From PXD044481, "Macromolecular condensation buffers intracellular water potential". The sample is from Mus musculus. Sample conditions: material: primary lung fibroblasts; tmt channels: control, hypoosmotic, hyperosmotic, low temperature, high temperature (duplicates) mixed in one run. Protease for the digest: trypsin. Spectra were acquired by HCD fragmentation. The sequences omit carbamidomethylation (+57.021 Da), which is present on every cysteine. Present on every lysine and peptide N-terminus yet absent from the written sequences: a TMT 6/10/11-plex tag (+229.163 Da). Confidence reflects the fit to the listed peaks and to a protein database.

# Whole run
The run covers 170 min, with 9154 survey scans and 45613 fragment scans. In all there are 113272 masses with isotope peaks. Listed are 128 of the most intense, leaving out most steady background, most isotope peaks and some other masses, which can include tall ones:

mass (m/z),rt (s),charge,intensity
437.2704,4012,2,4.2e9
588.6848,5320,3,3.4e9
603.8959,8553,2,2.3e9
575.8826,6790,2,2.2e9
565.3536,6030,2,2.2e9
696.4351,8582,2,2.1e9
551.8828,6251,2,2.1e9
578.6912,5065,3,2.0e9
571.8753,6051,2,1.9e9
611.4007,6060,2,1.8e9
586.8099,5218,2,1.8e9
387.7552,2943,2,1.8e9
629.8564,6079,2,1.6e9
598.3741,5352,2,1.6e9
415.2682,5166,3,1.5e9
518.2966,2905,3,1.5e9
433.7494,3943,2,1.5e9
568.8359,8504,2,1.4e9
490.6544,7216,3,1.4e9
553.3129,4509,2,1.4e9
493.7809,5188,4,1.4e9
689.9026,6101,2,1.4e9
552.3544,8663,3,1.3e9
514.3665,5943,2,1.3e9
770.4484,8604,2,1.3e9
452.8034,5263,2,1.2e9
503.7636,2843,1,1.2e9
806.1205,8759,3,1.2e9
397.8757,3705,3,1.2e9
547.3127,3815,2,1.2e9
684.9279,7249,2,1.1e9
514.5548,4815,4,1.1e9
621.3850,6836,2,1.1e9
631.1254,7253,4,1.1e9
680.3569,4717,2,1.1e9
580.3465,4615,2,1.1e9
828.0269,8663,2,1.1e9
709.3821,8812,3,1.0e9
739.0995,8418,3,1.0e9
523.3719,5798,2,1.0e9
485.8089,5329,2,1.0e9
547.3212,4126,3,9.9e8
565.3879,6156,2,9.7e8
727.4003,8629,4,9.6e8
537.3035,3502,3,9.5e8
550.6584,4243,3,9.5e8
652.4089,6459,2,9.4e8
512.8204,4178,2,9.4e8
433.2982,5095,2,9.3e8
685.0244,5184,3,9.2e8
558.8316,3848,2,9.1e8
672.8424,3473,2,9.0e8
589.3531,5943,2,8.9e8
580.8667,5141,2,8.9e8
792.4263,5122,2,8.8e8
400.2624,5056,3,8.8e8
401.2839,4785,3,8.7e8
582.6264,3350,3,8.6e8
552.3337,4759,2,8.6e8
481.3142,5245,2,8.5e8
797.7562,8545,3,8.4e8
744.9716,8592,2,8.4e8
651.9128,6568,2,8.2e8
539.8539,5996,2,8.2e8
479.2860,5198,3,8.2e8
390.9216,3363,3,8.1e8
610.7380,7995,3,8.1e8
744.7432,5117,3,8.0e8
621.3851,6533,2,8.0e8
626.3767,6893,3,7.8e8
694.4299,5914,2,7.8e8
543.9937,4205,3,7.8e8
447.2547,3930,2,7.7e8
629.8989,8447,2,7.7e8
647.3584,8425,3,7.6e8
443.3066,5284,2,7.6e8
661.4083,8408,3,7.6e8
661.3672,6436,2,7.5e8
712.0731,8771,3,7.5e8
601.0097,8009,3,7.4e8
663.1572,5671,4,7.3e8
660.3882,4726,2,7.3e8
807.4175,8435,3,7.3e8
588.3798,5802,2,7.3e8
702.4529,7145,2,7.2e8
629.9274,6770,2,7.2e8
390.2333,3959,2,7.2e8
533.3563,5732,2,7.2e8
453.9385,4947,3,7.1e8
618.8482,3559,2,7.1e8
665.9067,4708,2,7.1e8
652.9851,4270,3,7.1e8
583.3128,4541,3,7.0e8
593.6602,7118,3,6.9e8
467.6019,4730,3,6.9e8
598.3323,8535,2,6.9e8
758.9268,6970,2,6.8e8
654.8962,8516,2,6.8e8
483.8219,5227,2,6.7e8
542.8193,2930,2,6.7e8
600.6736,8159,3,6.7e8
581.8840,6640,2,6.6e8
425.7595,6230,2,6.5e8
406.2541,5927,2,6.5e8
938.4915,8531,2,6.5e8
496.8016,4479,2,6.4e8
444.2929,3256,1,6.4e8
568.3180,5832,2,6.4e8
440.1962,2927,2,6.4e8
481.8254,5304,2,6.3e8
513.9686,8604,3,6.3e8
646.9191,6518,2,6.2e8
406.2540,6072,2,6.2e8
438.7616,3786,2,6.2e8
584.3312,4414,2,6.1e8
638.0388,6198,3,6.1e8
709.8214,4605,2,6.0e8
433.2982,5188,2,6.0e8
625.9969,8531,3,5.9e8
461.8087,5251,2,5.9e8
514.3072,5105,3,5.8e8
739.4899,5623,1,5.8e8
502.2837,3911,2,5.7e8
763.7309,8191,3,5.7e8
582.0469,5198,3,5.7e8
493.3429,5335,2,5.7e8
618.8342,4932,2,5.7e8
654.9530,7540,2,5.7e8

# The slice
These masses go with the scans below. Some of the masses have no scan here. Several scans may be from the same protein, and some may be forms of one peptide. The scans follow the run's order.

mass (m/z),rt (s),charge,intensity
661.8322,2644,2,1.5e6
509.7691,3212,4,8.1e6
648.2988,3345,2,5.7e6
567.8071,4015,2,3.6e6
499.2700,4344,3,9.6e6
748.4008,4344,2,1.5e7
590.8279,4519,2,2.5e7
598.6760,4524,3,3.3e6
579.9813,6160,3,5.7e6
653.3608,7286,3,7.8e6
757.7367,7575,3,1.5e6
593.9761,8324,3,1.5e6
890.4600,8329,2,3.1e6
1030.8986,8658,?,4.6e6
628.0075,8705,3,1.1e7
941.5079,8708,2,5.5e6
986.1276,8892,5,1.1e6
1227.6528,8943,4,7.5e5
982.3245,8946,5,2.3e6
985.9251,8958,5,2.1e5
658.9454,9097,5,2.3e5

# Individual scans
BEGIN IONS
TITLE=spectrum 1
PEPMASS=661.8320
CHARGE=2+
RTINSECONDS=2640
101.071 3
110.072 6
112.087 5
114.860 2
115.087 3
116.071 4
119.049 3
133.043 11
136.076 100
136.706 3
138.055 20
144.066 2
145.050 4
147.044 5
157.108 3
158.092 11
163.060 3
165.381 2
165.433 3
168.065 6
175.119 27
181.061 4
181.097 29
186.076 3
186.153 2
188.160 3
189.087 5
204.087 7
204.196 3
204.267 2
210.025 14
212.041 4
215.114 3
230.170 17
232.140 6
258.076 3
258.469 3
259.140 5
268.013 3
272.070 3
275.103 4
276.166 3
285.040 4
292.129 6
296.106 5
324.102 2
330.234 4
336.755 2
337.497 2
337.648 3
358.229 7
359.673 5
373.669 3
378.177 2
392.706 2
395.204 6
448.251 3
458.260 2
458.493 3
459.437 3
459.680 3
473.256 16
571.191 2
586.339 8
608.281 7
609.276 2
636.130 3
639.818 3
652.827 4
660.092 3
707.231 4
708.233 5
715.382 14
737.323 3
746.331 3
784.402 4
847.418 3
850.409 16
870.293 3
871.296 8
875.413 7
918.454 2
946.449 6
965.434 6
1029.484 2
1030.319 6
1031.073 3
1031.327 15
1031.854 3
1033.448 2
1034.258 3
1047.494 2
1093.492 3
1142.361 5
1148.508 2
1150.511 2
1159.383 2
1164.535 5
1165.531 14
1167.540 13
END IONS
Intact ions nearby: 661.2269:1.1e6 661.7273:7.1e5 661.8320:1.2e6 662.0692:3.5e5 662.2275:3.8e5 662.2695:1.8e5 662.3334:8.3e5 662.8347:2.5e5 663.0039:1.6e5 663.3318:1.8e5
Suggested sequence: QDLECATTR
Confidence: 0.99
Marked peaks:
ion	m/z
y1	175.119
tag ion	230.170
y7	850.409
b2	473.256
b4	715.382
y1-NH3	158.092
C(cam) immonium	133.043
b3	586.339
y5	608.281
b5	875.413
b1	358.229
y8	965.434
b6	946.449
y2-NH3	259.140
R-NH3 immonium	112.087
precursor-H2O++	652.827
a1	330.234
y2	276.166
y4	448.251
y6	737.323
a5	847.418
Q immonium	101.071
y1-H2O	157.108
b7-H2O	1029.484
a6	918.454
b7	1047.494

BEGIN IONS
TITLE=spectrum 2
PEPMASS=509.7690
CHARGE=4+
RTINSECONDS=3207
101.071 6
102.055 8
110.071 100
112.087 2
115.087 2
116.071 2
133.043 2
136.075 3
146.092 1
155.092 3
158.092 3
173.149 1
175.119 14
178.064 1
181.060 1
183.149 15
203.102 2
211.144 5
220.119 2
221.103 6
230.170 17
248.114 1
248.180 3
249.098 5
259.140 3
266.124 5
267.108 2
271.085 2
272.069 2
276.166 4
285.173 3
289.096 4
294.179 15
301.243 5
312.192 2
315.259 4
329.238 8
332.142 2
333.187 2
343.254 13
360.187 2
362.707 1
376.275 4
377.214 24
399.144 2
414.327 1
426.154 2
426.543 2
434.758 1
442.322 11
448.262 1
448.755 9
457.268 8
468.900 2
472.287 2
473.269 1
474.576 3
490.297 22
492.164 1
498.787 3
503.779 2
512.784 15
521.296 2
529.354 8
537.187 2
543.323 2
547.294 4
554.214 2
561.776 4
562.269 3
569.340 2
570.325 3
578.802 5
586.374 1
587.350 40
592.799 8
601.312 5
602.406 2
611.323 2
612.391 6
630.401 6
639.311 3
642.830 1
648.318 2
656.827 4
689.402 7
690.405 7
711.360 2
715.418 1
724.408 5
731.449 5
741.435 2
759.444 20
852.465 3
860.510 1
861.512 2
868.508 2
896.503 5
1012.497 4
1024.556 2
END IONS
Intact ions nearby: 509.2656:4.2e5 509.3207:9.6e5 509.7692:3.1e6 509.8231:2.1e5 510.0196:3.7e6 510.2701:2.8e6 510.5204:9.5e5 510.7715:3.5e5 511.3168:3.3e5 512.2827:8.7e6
Suggested sequence: LVSTEHQCQHPLTTR
Confidence: 0.99
Marked peaks:
ion	m/z
H immonium	110.071
y5	587.350
y3	377.214
y4	490.297
b5	759.444
tag ion	230.170
int(PL-CO)	183.149
b7++	512.784
y5++	294.179
y1	175.119
b1	343.254
b2	442.322
b6++	448.755
b3	529.354
b8++	592.799
E immonium	102.055
b4-H2O	612.391
Q immonium	101.071
b4	630.401
b6	896.503
int(PL)	211.144
int(EH-H2O)	249.098
int(HQ)	266.124
a5	731.449
y6	724.408
int(QC)	289.096
a1	315.259
y9-H2O++	561.776
y8	1012.497
b9++	656.827
y2	276.166
y2-NH3	259.140
y1-NH3	158.092
y5-NH3	570.325
y10++	639.311
y5-H2O++	285.173
y9-NH3++	562.269
y7	852.465
y3-NH3	360.187
b5-H2O	741.435
R-NH3 immonium	112.087
int(EH)	267.108
int(PLT)	312.192
y4-H2O	472.287
b7-H2O++	503.779
int(TT)	203.102
a4	602.406
int(HQC)	426.154
a6	868.508
b7	1024.556
int(HQCQ)	554.214
b9-NH3++	648.318
y5-H2O	569.340
C(cam) immonium	133.043
y10+++	426.543
y6++	362.707
a2	414.327
y4-NH3	473.269

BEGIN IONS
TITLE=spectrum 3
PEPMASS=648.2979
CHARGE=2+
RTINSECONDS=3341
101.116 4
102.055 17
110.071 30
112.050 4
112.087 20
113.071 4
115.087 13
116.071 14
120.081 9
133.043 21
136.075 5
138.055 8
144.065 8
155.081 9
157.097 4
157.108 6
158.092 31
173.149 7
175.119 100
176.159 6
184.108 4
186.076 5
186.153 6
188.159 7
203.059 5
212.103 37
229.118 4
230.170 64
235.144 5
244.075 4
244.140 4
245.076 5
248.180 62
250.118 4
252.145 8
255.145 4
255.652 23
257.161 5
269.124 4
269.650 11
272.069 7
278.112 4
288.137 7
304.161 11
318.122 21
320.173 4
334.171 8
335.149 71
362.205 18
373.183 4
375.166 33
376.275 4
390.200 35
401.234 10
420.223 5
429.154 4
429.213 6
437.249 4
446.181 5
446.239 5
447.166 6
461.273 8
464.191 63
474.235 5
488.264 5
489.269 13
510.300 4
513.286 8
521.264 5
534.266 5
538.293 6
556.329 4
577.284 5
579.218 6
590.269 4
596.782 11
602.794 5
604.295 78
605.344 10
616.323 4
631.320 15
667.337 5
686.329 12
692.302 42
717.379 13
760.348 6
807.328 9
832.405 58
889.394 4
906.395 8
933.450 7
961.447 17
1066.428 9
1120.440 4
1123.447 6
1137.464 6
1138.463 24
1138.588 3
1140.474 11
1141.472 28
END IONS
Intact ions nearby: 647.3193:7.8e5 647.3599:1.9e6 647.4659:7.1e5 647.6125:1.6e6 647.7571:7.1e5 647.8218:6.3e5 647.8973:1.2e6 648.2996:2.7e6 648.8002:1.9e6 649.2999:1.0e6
Suggested sequence: CVDIDECR
Confidence: 0.99
Marked peaks:
ion	m/z
y1	175.119
b3	604.295
y2	335.149
tag ion	230.170
y3	464.191
b5	832.405
y5	692.302
b1	390.200
y1-NH3	158.092
C(cam) immonium	133.043
y2-NH3	318.122
R-NH3 immonium	112.087
a1	362.205
b6	961.447
E immonium	102.055
b4	717.379
b2	489.269
y6	807.328
a2	461.273
y7	906.395
a6	933.450
y4	579.218
y3-NH3	447.166
y1-H2O	157.108
int(DE)	245.076
y3-H2O	446.181
int(DI)	229.118

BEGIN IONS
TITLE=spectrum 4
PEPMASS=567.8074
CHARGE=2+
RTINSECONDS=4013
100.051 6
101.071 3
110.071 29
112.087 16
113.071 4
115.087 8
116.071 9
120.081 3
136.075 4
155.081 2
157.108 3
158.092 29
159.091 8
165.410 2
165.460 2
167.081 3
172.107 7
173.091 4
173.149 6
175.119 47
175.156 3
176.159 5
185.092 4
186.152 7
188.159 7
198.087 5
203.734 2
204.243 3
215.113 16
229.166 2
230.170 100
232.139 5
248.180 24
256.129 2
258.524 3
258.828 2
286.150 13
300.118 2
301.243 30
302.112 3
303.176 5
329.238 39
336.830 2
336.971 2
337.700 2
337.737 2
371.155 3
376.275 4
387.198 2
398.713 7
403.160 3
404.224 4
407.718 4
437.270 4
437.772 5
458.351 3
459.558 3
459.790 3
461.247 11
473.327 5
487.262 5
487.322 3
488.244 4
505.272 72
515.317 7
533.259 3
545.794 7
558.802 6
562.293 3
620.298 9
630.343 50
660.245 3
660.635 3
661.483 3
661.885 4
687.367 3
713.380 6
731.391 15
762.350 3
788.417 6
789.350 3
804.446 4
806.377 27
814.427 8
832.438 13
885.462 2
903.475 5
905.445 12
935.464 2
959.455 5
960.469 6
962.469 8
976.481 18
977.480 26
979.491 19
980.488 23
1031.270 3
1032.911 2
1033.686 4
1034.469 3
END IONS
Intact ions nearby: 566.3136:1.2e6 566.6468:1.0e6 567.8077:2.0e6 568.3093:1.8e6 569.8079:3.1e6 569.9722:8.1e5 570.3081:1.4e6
Suggested sequence: VWDTTAGR
Confidence: 0.99
Marked peaks:
ion	m/z
tag ion	230.170
y5	505.272
b3	630.343
y1	175.119
b1	329.238
a1	301.243
y1-NH3	158.092
y7	806.377
R-NH3 immonium	112.087
y2-NH3	215.113
b4	731.391
b5	832.438
y3-NH3	286.150
y6	620.298
W immonium	159.091
b5-H2O	814.427
b2	515.317
b4-H2O	713.380
precursor-H2O++	558.802
b6	903.475
y2	232.139
y3	303.176
y5-H2O	487.262
y4	404.224
int(TA)	173.091
a5	804.446
y5-NH3	488.244
int(WD)	302.112
y7-NH3	789.350
int(WDT)	403.160
y1-H2O	157.108
a2	487.322
y4-NH3	387.198
b6-H2O	885.462
int(TA-H2O)	155.081

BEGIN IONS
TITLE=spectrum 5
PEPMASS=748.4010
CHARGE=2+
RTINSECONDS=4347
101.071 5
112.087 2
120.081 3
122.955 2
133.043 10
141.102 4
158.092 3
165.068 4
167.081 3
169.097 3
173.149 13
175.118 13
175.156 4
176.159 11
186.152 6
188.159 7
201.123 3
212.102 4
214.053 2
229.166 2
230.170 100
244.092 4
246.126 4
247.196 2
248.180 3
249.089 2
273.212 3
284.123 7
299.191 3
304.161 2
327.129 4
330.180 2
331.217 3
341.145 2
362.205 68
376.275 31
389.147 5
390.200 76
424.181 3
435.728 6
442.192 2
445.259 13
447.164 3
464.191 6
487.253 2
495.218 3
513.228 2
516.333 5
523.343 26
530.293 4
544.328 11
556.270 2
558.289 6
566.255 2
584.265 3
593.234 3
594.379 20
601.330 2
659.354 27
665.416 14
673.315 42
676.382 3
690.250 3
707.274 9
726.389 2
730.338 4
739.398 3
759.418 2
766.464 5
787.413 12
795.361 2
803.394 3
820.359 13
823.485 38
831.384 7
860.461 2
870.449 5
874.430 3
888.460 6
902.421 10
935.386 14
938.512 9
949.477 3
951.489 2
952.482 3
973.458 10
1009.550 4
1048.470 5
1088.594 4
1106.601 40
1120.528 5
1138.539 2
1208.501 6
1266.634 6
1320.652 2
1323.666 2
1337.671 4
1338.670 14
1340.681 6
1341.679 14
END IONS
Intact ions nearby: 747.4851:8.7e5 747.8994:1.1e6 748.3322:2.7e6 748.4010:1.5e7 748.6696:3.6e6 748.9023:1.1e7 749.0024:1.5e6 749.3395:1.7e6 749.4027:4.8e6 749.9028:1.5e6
Suggested sequence: CPADGTAAFK
Confidence: 0.99
Marked peaks:
ion	m/z
tag ion	230.170
b1	390.200
a1	362.205
b4	673.315
y9	1106.601
y6	823.485
y1	376.275
y2	523.343
y3	594.379
y4	665.416
b7	902.421
C(cam) immonium	133.043
b8	973.458
y7	938.512
b6	831.384
int(PAD)	284.123
b3	558.289
y5	766.464
b9	1120.528
y8	1009.550
a3	530.293
b5	730.338
y9-H2O	1088.594
int(ADG)	244.092
int(PA-CO)	141.102
int(PA)	169.097
F immonium	120.081
a6	803.394
precursor-H2O++	739.398
a7	874.430
int(PADG)	341.145
int(PADGTA)	513.228
b2	487.253
int(PADGT)	442.192
Likely interfering peptide: TNVDQTM(+15.99)CLDINECER/3 at m/z 748.33, with y1 175.118, y2 304.161, b2 445.259, y3 464.191, b3 544.328, y4 593.234, b4 659.354, y5 707.274, b5 787.413, y6 820.359, b6 888.460, y7 935.386, y8 1048.470, y9 1208.501

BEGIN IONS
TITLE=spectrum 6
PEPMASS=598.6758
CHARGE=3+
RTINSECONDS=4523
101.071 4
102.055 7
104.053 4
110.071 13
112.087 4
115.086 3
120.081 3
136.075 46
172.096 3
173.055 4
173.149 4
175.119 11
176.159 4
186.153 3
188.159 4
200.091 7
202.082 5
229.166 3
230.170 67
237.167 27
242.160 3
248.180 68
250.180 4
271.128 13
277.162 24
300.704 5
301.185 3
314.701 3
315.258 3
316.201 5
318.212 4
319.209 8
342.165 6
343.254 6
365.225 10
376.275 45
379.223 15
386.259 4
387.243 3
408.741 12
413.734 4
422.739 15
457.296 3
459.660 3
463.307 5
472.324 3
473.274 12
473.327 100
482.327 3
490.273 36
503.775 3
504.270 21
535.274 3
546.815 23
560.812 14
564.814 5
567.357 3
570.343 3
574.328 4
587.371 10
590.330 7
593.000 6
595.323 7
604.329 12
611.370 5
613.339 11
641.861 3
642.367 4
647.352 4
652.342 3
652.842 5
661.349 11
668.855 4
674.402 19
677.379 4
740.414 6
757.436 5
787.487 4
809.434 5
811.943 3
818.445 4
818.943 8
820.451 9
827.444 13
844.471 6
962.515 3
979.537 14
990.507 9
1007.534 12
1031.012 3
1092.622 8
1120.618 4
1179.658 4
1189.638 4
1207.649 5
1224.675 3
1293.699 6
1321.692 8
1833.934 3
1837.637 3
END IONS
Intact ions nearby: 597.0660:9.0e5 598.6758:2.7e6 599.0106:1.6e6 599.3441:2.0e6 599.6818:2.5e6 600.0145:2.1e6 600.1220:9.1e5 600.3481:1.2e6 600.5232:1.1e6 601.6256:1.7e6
Suggested sequence: IREESYLSNPK
Confidence: 0.99
Marked peaks:
ion	m/z
y2	473.327
tag ion	230.170
Y immonium	136.075
y1	376.275
y2++	237.167
b6++	504.270
y4	674.402
b4++	379.223
b5++	422.739
a6	979.537
b7++	560.812
b5-NH3	827.444
b8++	604.329
b6	1007.534
b9++	661.349
y3	587.371
b6-NH3	990.507
a7	1092.622
b9	1321.692
E immonium	102.055
b8-H2O++	595.323
b5	844.471
precursor-NH3+++	593.000
b4-NH3	740.414
a9	1293.699
b1	343.254
b3-NH3	611.370
b4	757.436
int(SN)	202.082
b8	1207.649
b9-NH3++	652.842
b5-H2O++	413.734
b7	1120.618
b2++	250.180
y5	787.487
a8	1179.658
R-NH3 immonium	112.087
b8-H2O	1189.638
b9-H2O++	652.342
b3++	314.701
y3-NH3	570.343
a1	315.258
b2-NH3	482.327

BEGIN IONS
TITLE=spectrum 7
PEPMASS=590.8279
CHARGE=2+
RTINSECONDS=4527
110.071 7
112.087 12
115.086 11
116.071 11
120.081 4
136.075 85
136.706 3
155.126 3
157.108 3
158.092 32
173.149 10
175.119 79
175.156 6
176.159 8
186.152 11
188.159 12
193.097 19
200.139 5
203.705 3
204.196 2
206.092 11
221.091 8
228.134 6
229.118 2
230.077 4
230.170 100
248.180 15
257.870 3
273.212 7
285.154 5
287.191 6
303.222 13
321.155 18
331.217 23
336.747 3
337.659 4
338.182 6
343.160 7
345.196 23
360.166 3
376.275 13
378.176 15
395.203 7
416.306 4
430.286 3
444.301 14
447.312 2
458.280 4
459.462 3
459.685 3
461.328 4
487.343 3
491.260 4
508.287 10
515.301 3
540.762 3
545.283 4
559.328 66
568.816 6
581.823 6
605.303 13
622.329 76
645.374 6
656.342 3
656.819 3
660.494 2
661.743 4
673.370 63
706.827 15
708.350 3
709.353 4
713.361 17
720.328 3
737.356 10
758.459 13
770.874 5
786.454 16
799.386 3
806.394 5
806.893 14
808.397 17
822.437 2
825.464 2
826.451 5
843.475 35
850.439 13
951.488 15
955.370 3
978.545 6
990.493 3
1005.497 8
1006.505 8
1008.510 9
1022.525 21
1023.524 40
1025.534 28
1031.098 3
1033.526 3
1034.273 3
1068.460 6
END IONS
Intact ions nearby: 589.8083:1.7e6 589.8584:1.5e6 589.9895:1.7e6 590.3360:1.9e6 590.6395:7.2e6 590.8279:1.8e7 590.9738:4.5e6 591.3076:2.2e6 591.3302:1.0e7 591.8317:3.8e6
Suggested sequence: TLDNLGYR
Confidence: 0.99
Marked peaks:
ion	m/z
tag ion	230.170
Y immonium	136.075
y1	175.119
y5	622.329
b3	559.328
b4	673.370
b6	843.475
y1-NH3	158.092
b1	331.217
int(GY-CO)	193.097
y2-NH3	321.155
b5	786.454
y3-NH3	378.176
b2	444.301
y7	850.439
y5-NH3	605.303
a5	758.459
a1	303.222
R-NH3 immonium	112.087
y6	737.356
y4	508.287
int(GY)	221.091
y3	395.203
int(LDN)	343.160
a4	645.374
int(NL)	228.134
precursor-H2O++	581.823
y2	338.182
b6-NH3	826.451
int(NL-CO)	200.139
int(NLG)	285.154
a2	416.306
y4-NH3	491.260
int(DN)	230.077
y1-H2O	157.108
b4-NH3	656.342
y6-NH3	720.328
b6-H2O	825.464
int(LD)	229.118

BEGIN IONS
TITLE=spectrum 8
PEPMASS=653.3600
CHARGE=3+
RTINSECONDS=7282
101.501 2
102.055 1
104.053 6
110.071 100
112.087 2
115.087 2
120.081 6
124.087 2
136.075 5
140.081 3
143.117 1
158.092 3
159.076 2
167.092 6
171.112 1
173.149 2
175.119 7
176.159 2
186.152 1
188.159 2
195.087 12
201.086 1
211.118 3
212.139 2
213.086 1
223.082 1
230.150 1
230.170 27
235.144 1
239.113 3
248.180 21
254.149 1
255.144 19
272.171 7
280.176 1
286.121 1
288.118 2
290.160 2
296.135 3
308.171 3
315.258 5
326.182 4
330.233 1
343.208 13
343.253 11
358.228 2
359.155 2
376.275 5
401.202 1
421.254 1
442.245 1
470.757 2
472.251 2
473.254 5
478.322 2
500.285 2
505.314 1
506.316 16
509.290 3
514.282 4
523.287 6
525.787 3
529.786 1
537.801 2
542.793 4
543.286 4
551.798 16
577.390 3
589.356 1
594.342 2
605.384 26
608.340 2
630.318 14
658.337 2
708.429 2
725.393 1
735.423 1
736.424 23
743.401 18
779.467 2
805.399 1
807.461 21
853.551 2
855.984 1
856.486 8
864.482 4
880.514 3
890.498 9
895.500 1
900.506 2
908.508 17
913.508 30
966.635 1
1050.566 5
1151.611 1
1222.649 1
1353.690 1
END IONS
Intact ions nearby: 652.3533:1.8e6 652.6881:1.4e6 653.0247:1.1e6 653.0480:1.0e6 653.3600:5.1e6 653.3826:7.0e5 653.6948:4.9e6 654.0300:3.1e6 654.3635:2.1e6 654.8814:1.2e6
Suggested sequence: IYVMATHGILSAEAPR
Confidence: 0.99
Marked peaks:
ion	m/z
H immonium	110.071
y9	913.508
tag ion	230.170
b3	605.384
b4	736.424
b5	807.461
y2-NH3	255.144
y7	743.401
b6	908.508
b2	506.316
b8++	551.798
y6	630.318
y3	343.208
int(HG)	195.087
b1	343.253
b6-H2O	890.498
y8	856.486
y1	175.119
y2	272.171
M immonium	104.053
b7++	523.287
int(HG-CO)	167.092
a1	315.258
y10	1050.566
Y immonium	136.075
y3-NH3	326.182
b7-H2O++	514.282
y5	543.286
b8-H2O++	542.793
a3	577.390
int(HGI)	308.171
int(TH)	239.113
y10++	525.787
a6	880.514
y1-NH3	158.092
int(TH-CO)	211.118
int(THG)	296.135
y4	472.251
int(SAE)	288.118
b9++	608.340
int(SA)	159.076
a2	478.322
R-NH3 immonium	112.087
a5	779.467
int(SAEA)	359.155
a4	708.429
y12	1222.649
int(AE)	201.086
int(GI-CO)	143.117
int(LSAE)	401.202
y11	1151.611
y13	1353.690
int(GI)	171.112
int(HGIL)	421.254
y9-H2O	895.500
E immonium	102.055
y7-H2O	725.393

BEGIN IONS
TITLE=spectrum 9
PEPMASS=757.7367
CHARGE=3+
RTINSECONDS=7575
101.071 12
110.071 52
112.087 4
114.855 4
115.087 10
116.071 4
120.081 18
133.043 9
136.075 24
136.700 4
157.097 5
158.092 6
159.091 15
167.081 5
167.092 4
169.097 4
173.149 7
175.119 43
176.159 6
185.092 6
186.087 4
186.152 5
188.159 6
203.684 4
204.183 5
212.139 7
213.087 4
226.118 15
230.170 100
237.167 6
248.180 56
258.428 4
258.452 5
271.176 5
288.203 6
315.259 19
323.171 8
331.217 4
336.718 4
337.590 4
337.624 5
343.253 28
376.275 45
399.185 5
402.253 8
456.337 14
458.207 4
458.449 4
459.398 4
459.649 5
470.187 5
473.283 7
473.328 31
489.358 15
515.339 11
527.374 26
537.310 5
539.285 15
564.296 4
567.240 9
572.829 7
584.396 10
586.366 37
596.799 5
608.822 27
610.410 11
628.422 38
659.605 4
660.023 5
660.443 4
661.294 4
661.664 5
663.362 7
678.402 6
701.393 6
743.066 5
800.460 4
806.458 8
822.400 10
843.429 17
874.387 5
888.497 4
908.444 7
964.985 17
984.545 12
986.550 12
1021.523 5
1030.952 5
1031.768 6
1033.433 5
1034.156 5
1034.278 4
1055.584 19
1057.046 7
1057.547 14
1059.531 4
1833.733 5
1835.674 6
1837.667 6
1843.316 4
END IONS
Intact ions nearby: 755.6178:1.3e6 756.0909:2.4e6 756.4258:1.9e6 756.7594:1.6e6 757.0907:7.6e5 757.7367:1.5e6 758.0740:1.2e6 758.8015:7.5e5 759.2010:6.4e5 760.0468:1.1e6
Suggested sequence: no confident match

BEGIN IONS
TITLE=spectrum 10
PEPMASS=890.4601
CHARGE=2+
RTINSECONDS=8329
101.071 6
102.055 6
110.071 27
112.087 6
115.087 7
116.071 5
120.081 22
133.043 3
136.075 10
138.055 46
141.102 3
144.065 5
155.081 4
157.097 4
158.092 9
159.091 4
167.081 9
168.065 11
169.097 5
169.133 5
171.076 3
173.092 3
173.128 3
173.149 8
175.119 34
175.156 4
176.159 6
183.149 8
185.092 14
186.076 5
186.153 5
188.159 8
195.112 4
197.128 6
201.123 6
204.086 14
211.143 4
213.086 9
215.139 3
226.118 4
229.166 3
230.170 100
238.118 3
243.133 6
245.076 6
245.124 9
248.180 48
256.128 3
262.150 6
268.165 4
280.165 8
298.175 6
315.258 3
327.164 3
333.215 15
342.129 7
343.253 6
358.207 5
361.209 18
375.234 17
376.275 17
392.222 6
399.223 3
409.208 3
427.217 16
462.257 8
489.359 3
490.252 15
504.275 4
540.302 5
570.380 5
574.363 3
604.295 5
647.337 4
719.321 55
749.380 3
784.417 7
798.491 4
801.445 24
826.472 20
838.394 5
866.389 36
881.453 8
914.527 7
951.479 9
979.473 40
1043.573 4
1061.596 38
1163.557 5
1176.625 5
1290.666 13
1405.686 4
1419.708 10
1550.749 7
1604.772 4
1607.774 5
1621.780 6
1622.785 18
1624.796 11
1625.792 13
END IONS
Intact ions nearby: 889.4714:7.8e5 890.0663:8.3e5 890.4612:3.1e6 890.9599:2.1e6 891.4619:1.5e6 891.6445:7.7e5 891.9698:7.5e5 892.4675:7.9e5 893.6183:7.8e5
Suggested sequence: MENDFLPSLELSR
Confidence: 0.99
Marked peaks:
ion	m/z
tag ion	230.170
b4	719.321
b6	979.473
y9	1061.596
b5	866.389
y1	175.119
y7	801.445
F immonium	120.081
b1	361.209
y3	375.234
int(PSLE)	427.217
b2	490.252
a1	333.215
y11	1290.666
y12	1419.708
y1-NH3	158.092
y2-NH3	245.124
a6	951.479
a2	462.257
precursor-H2O++	881.453
int(LPS-H2O)	280.165
y8	914.527
y7-NH3	784.417
int(LPS)	298.175
R-NH3 immonium	112.087
y7-H2O++	392.222
E immonium	102.055
y2	262.150
b3	604.295
b8	1163.557
int(PSLEL)	540.302
y10	1176.625
a5	838.394
y3-NH3	358.207
b10	1405.686
y4	504.275

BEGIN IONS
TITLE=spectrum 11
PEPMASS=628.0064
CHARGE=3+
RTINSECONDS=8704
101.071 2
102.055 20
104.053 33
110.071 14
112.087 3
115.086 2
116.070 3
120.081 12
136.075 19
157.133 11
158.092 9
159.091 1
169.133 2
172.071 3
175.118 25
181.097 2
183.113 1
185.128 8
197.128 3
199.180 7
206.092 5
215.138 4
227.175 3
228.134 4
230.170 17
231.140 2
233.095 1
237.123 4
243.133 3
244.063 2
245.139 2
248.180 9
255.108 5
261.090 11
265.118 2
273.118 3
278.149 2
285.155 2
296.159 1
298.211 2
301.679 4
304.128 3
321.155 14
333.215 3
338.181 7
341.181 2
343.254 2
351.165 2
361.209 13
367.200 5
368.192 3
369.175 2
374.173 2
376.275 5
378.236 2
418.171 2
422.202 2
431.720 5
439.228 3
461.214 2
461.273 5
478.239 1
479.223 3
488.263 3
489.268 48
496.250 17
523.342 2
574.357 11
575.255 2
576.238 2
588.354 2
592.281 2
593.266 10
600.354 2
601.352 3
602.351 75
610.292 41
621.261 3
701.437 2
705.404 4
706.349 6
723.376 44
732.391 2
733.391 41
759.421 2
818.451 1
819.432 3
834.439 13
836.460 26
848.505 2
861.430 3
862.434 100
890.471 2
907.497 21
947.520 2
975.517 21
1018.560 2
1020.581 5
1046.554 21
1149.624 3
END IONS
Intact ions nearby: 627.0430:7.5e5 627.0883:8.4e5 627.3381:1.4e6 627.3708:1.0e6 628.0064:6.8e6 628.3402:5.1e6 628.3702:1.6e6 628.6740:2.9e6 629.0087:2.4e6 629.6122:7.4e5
Suggested sequence: MQLMELAILNGTYR
Confidence: 0.99
Marked peaks:
ion	m/z
b5	862.434
b3	602.351
b2	489.268
y6	723.376
b4	733.391
y5	610.292
M immonium	104.053
y7	836.460
y1	175.118
b6	975.517
y8	907.497
b7	1046.554
E immonium	102.055
Y immonium	136.075
y4	496.250
tag ion	230.170
y2-NH3	321.155
a5	834.439
b1	361.209
int(ME)	261.090
a3	574.357
int(LA-CO)	157.133
y5-NH3	593.266
y1-NH3	158.092
int(LA)	185.128
int(IL-CO)	199.180
y2	338.181
y6-NH3	706.349
int(NGT-H2O)	255.108
a2	461.273
y9	1020.581
int(LN)	228.134
int(EL-CO)	215.138
int(TY-CO)	237.123
y10	1149.624
y4-NH3	479.223
R-NH3 immonium	112.087
a1	333.215
int(EL)	243.133
int(NG)	172.071
y7-NH3	819.432
int(IL)	227.175
y3	439.228
int(NGT)	273.118
a6	947.520
int(LNG)	285.155
y3-NH3	422.202
int(LME)	374.173
y8-NH3	890.471
int(LAI)	298.211
y5-H2O	592.281
a7	1018.560
int(TY)	265.118
Q immonium	101.071
y7-H2O	818.451
int(ME-CO)	233.095
y4-H2O	478.239

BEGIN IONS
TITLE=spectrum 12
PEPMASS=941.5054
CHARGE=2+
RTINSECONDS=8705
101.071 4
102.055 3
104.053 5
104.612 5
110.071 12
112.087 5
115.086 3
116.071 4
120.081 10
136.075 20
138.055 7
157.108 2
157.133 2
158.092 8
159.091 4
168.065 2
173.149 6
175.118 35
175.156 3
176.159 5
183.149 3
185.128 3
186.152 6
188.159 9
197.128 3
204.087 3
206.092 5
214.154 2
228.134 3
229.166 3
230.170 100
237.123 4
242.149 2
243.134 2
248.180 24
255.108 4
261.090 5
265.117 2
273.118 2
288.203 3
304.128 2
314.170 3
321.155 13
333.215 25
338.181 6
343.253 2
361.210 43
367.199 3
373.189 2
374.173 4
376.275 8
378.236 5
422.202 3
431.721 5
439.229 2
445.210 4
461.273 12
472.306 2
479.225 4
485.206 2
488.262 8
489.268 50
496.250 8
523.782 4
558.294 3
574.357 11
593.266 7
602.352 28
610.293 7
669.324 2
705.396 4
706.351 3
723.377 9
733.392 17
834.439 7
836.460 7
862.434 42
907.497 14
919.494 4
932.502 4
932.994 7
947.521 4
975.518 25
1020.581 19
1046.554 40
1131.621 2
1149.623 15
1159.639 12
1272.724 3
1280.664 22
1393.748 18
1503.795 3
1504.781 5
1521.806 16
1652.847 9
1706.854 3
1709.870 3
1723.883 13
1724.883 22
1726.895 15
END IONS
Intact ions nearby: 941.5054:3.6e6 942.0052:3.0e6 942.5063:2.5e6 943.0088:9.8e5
Same neutral mass as scan 11, in a different charge state and at about the same time. Recurring here: that scan's y3, y4, y5, y6, y7, y8, y9 and y10.
Suggested sequence: MQLMELAILNGTYR
Confidence: 0.99
Marked peaks:
ion	m/z
tag ion	230.170
b2	489.268
b1	361.210
b5	862.434
b7	1046.554
y1	175.118
b3	602.352
a1	333.215
b6	975.518
y11	1280.664
Y immonium	136.075
y9	1020.581
y12	1393.748
b4	733.392
y13	1521.806
y10	1149.623
y8	907.497
y2-NH3	321.155
b8	1159.639
a2	461.273
a3	574.357
y6	723.377
y1-NH3	158.092
y4	496.250
y7	836.460
y5-NH3	593.266
a5	834.439
y5	610.293
precursor-NH3++	932.994
y2	338.181
y13-NH3	1504.781
M immonium	104.053
R-NH3 immonium	112.087
int(ME)	261.090
int(LME)	374.173
precursor-H2O++	932.502
int(TY-CO)	237.123
y4-NH3	479.225
Q immonium	101.071
int(MELA)	445.210
int(NGT-H2O)	255.108
a4	705.396
a6	947.521
E immonium	102.055
y3-NH3	422.202
b9	1272.724
int(ELA)	314.170
int(LA)	185.128
int(LN)	228.134
y6-NH3	706.351
y13-H2O	1503.795
y10-H2O	1131.621
int(QL)	242.149
int(QL-CO)	214.154
int(TY)	265.117
int(NGT)	273.118
y3	439.229
int(QLM)	373.189
y1-H2O	157.108
int(LA-CO)	157.133
int(EL)	243.134

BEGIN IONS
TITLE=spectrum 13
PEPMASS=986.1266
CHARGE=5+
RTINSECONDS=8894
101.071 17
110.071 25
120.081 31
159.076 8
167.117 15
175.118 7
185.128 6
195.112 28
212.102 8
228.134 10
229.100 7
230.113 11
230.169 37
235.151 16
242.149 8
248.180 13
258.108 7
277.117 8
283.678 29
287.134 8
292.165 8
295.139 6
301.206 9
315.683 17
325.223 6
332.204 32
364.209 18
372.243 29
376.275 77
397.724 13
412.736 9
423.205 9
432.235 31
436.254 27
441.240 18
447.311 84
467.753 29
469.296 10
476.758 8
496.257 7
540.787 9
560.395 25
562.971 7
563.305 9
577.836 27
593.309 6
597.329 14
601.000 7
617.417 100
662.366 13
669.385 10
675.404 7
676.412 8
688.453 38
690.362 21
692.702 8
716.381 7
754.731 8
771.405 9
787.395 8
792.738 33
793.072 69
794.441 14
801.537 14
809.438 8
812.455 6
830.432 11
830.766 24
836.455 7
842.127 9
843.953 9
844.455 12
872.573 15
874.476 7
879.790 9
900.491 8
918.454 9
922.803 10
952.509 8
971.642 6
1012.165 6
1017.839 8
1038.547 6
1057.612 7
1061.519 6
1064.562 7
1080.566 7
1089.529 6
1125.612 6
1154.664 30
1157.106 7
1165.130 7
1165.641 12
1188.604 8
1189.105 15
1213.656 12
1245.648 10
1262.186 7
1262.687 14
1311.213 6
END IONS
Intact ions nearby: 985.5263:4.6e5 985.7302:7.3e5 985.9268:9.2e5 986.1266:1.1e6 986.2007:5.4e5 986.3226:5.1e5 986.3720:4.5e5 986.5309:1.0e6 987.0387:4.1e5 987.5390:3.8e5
Suggested sequence: AIQAYGM(+15.99)KPHDIFEANDLFENGNMTQVQTTLVALAGLAK via the M+3 peak
Confidence: 0.65
Lower-ranked matches: AIQAYGM(+15.99)KPHDIFEANDLFEN(+0.98)GNMTQVQTTLVALAGLAK via the M+2 peak, probability 0.15
Marked peaks, assuming the first:
ion	m/z
y4	617.417
y2	447.311
y1	376.275
b17+++ isotope	793.072
y5	688.453
tag ion	230.169
b17+++	792.738
F immonium	120.081
H immonium	110.071
y3	560.395
b18+++ isotope	830.766
Q immonium	101.071
b17++ isotope	1189.105
y7	872.573
y6	801.537
b11++ isotope	844.455
b18+++	830.432
b8++	669.385
b11+++ isotope	563.305
b1	301.206
b11++	843.953
b12++	900.491
b14+++	692.702
b17++	1188.604
int(LAG)	242.149
b11+++	562.971
b15+++	716.381
y8	971.642
b14++	1038.547

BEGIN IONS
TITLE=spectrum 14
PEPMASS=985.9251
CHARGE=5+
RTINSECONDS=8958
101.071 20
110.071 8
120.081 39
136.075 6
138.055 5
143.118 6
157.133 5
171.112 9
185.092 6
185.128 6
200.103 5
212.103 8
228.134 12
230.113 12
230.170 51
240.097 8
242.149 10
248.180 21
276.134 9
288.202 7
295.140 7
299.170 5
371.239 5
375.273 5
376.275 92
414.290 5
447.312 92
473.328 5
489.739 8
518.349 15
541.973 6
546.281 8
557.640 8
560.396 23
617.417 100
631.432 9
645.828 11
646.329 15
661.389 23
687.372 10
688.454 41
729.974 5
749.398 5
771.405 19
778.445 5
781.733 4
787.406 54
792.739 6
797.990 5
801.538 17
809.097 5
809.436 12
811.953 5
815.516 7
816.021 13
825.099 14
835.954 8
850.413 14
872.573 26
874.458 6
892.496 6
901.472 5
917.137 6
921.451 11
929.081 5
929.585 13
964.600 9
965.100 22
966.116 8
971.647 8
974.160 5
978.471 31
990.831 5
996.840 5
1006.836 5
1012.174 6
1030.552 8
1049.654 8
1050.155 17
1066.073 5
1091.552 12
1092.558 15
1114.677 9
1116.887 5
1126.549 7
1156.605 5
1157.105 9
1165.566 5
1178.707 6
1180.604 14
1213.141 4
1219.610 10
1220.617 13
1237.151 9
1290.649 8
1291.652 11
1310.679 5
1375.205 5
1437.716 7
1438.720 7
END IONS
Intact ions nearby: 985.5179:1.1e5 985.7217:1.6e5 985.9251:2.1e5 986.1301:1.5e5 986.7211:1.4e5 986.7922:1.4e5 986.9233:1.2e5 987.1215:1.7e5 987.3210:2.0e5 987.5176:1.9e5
Suggested sequence: AIQAYGMKPHDIFEANDLFENGNM(+15.99)TQVQTTLVALAGLAK via the M+2 peak
Confidence: 0.75
Lower-ranked matches: AIQAYGMKPHDIFEANDLFEN(+0.98)GNM(+15.99)TQVQTTLVALAGLAK via the M+1 peak, probability 0.15
Marked peaks, assuming the first:
ion	m/z
y4	617.417
y2	447.312
y1	376.275
b17+++	787.406
tag ion	230.170
y5	688.454
F immonium	120.081
y7	872.573
y3	560.396
b8++	661.389
Q immonium	101.071
y6	801.538
b18+++	825.099
b17++	1180.604
int(TQ)	230.113
int(QV)	228.134
b14+++	687.372
int(IQ)	242.149
b18++	1237.151
int(VA)	171.112
int(TQ-H2O)	212.103
b11+++	557.640
b14++	1030.552
b11++	835.954
H immonium	110.071
y8	971.647
int(AL)	185.128
Y immonium	136.075
int(VA-CO)	143.118
b20+++	917.137
b23+++	1012.174
b12++	892.496
int(AL-CO)	157.133
b2	414.290
b22+++	974.160
b20++	1375.205
b15++	1066.073
int(QA)	200.103
b10++	778.445
b19++	1310.679

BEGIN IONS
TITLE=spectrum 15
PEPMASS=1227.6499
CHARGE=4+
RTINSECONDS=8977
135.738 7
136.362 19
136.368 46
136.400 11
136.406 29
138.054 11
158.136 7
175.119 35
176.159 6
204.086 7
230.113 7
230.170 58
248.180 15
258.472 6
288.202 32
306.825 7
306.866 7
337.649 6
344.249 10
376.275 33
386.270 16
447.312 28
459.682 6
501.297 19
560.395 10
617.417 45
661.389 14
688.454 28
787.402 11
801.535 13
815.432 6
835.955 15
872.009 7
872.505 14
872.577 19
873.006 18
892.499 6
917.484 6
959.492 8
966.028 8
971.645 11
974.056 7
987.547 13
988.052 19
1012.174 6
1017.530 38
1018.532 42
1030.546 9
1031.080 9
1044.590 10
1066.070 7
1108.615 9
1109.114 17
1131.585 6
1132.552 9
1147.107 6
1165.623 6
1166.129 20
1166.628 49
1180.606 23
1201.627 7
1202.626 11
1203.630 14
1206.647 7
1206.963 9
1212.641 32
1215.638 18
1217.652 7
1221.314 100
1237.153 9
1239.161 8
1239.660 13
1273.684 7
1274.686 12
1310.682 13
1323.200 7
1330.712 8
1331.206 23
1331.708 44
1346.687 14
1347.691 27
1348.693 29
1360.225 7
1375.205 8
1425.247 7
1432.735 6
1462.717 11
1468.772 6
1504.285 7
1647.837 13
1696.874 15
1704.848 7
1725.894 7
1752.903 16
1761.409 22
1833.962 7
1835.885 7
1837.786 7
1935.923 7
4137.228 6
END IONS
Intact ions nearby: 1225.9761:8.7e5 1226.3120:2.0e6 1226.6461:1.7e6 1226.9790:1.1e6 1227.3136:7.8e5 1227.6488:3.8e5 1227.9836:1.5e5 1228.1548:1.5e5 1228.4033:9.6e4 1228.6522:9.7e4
Suggested sequence: AIQAYGMKPHDIFEANDLFENGNMTQVQTTLVALAGLAK
Confidence: 0.99
Marked peaks:
ion	m/z
tag ion	230.170
y4	617.417
y1	376.275
y2	447.312
y5	688.454
b17++	1180.606
y7	872.577
b11++	835.955
b8++	661.389
y6	801.535
b19++	1310.682
y8	971.645
b17+++	787.402
y3	560.395
b18++	1237.153
b14++	1030.546
b13++	966.028
b20++	1375.205
b15++	1066.070
y23-H2O++	1323.200
b23+++	1012.174
b12++	892.499

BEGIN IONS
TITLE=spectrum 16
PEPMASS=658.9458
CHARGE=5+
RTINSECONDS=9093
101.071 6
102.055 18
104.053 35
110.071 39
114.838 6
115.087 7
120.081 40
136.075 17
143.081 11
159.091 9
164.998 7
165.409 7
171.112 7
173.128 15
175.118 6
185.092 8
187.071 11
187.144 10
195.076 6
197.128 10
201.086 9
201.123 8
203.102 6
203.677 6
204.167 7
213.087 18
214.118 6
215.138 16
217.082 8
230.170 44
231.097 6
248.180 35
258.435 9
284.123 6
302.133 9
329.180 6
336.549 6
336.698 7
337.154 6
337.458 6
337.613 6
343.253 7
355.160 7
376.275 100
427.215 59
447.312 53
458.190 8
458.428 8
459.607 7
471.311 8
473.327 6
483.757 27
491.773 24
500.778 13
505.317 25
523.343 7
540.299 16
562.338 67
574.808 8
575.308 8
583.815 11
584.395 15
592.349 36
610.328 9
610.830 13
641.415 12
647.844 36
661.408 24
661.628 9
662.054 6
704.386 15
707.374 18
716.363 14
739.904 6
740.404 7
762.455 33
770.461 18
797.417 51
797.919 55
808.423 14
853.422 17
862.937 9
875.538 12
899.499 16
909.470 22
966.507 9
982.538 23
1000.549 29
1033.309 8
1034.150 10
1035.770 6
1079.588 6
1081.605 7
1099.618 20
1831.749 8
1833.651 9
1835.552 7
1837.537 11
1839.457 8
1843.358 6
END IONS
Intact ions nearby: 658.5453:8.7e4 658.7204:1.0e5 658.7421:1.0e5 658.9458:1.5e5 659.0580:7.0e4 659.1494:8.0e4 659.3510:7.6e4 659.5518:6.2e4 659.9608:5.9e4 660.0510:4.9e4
Suggested sequence: DLEEHIISAGLADMVAAAETITTDSEK via the M+2 peak
Confidence: 0.99
Marked peaks:
ion	m/z
y1	376.275
b5++	427.215
b13++ isotope	797.919
b13++	797.417
tag ion	230.170
H immonium	110.071
b10++	647.844
y3	592.349
M immonium	104.053
b6++	483.757
y2	505.317
y6	909.470
E immonium	102.055
y4	707.374
b5	853.422
b7++	540.299
b11++	704.386
y5	808.423
b4	716.363
b9-H2O++ isotope	610.830
b8++	583.815
b6	966.507
int(AET)	302.133
b14++	862.937
b9-H2O++	610.328
b8-H2O++ isotope	575.308
b8-H2O++	574.808
b12++ isotope	740.404
int(AET-H2O)	284.123
b12++	739.904
int(AAA)	214.118
b7	1079.588
int(ISAG)	329.180

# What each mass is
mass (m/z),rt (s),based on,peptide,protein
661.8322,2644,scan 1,QDLECATTR,Haus6
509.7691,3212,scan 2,LVSTEHQCQHPLTTR,Ltbp3
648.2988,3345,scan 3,CVDIDECR,Ltbp3 (or a close relative)
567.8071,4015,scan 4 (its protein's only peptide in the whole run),VWDTTAGR,Nle1 (rests on one peptide)
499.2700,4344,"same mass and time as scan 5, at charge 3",CPADGTAAFK,Ltbp3
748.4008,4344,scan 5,CPADGTAAFK,Ltbp3
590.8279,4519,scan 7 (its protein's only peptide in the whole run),TLDNLGYR,Add3 (rests on one peptide)
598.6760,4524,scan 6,IREESYLSNPK,Haus6
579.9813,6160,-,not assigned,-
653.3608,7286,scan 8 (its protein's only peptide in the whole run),IYVMATHGILSAEAPR,Prpsap1 (rests on one peptide)
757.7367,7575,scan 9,not assigned,-
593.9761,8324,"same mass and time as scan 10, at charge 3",MENDFLPSLELSR,Ocrl
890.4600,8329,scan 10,MENDFLPSLELSR,Ocrl
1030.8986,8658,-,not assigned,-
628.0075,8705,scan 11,MQLMELAILNGTYR,Qki
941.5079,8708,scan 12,MQLMELAILNGTYR,Qki
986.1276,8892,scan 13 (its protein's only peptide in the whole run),AIQAYGM(+15.99)KPHDIFEANDLFENGNMTQVQTTLVALAGLAK via the M+3 peak (uncertain),"Cnn3, if the peptide is right (rests on one peptide)"
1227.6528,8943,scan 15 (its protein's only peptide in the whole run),AIQAYGMKPHDIFEANDLFENGNMTQVQTTLVALAGLAK,Cnn3 (rests on one peptide)
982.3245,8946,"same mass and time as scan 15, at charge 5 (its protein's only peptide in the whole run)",AIQAYGMKPHDIFEANDLFENGNMTQVQTTLVALAGLAK,Cnn3 (rests on one peptide)
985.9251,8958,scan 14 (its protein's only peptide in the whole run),AIQAYGMKPHDIFEANDLFENGNM(+15.99)TQVQTTLVALAGLAK via the M+2 peak (uncertain),Cnn3 (rests on one peptide)
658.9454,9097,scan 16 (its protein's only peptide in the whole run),DLEEHIISAGLADMVAAAETITTDSEK via the M+2 peak,Cul5 (rests on one peptide)

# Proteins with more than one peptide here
- Scans 1 and 6: 2 peptides of HAUS augmin-like complex, subunit 6 (Haus6, Q6NV99). These scans cover residues 689-697 and 829-839 of its 933 residues.
- Scans 2, 3 and 5: 3 peptides of Latent-transforming growth factor beta-binding protein 3 (Ltbp3, Q61810). These scans cover residues 405-419, 440-449 and 1202-1209 of its 1253 residues. 1 of the peptides could also come from a close relative.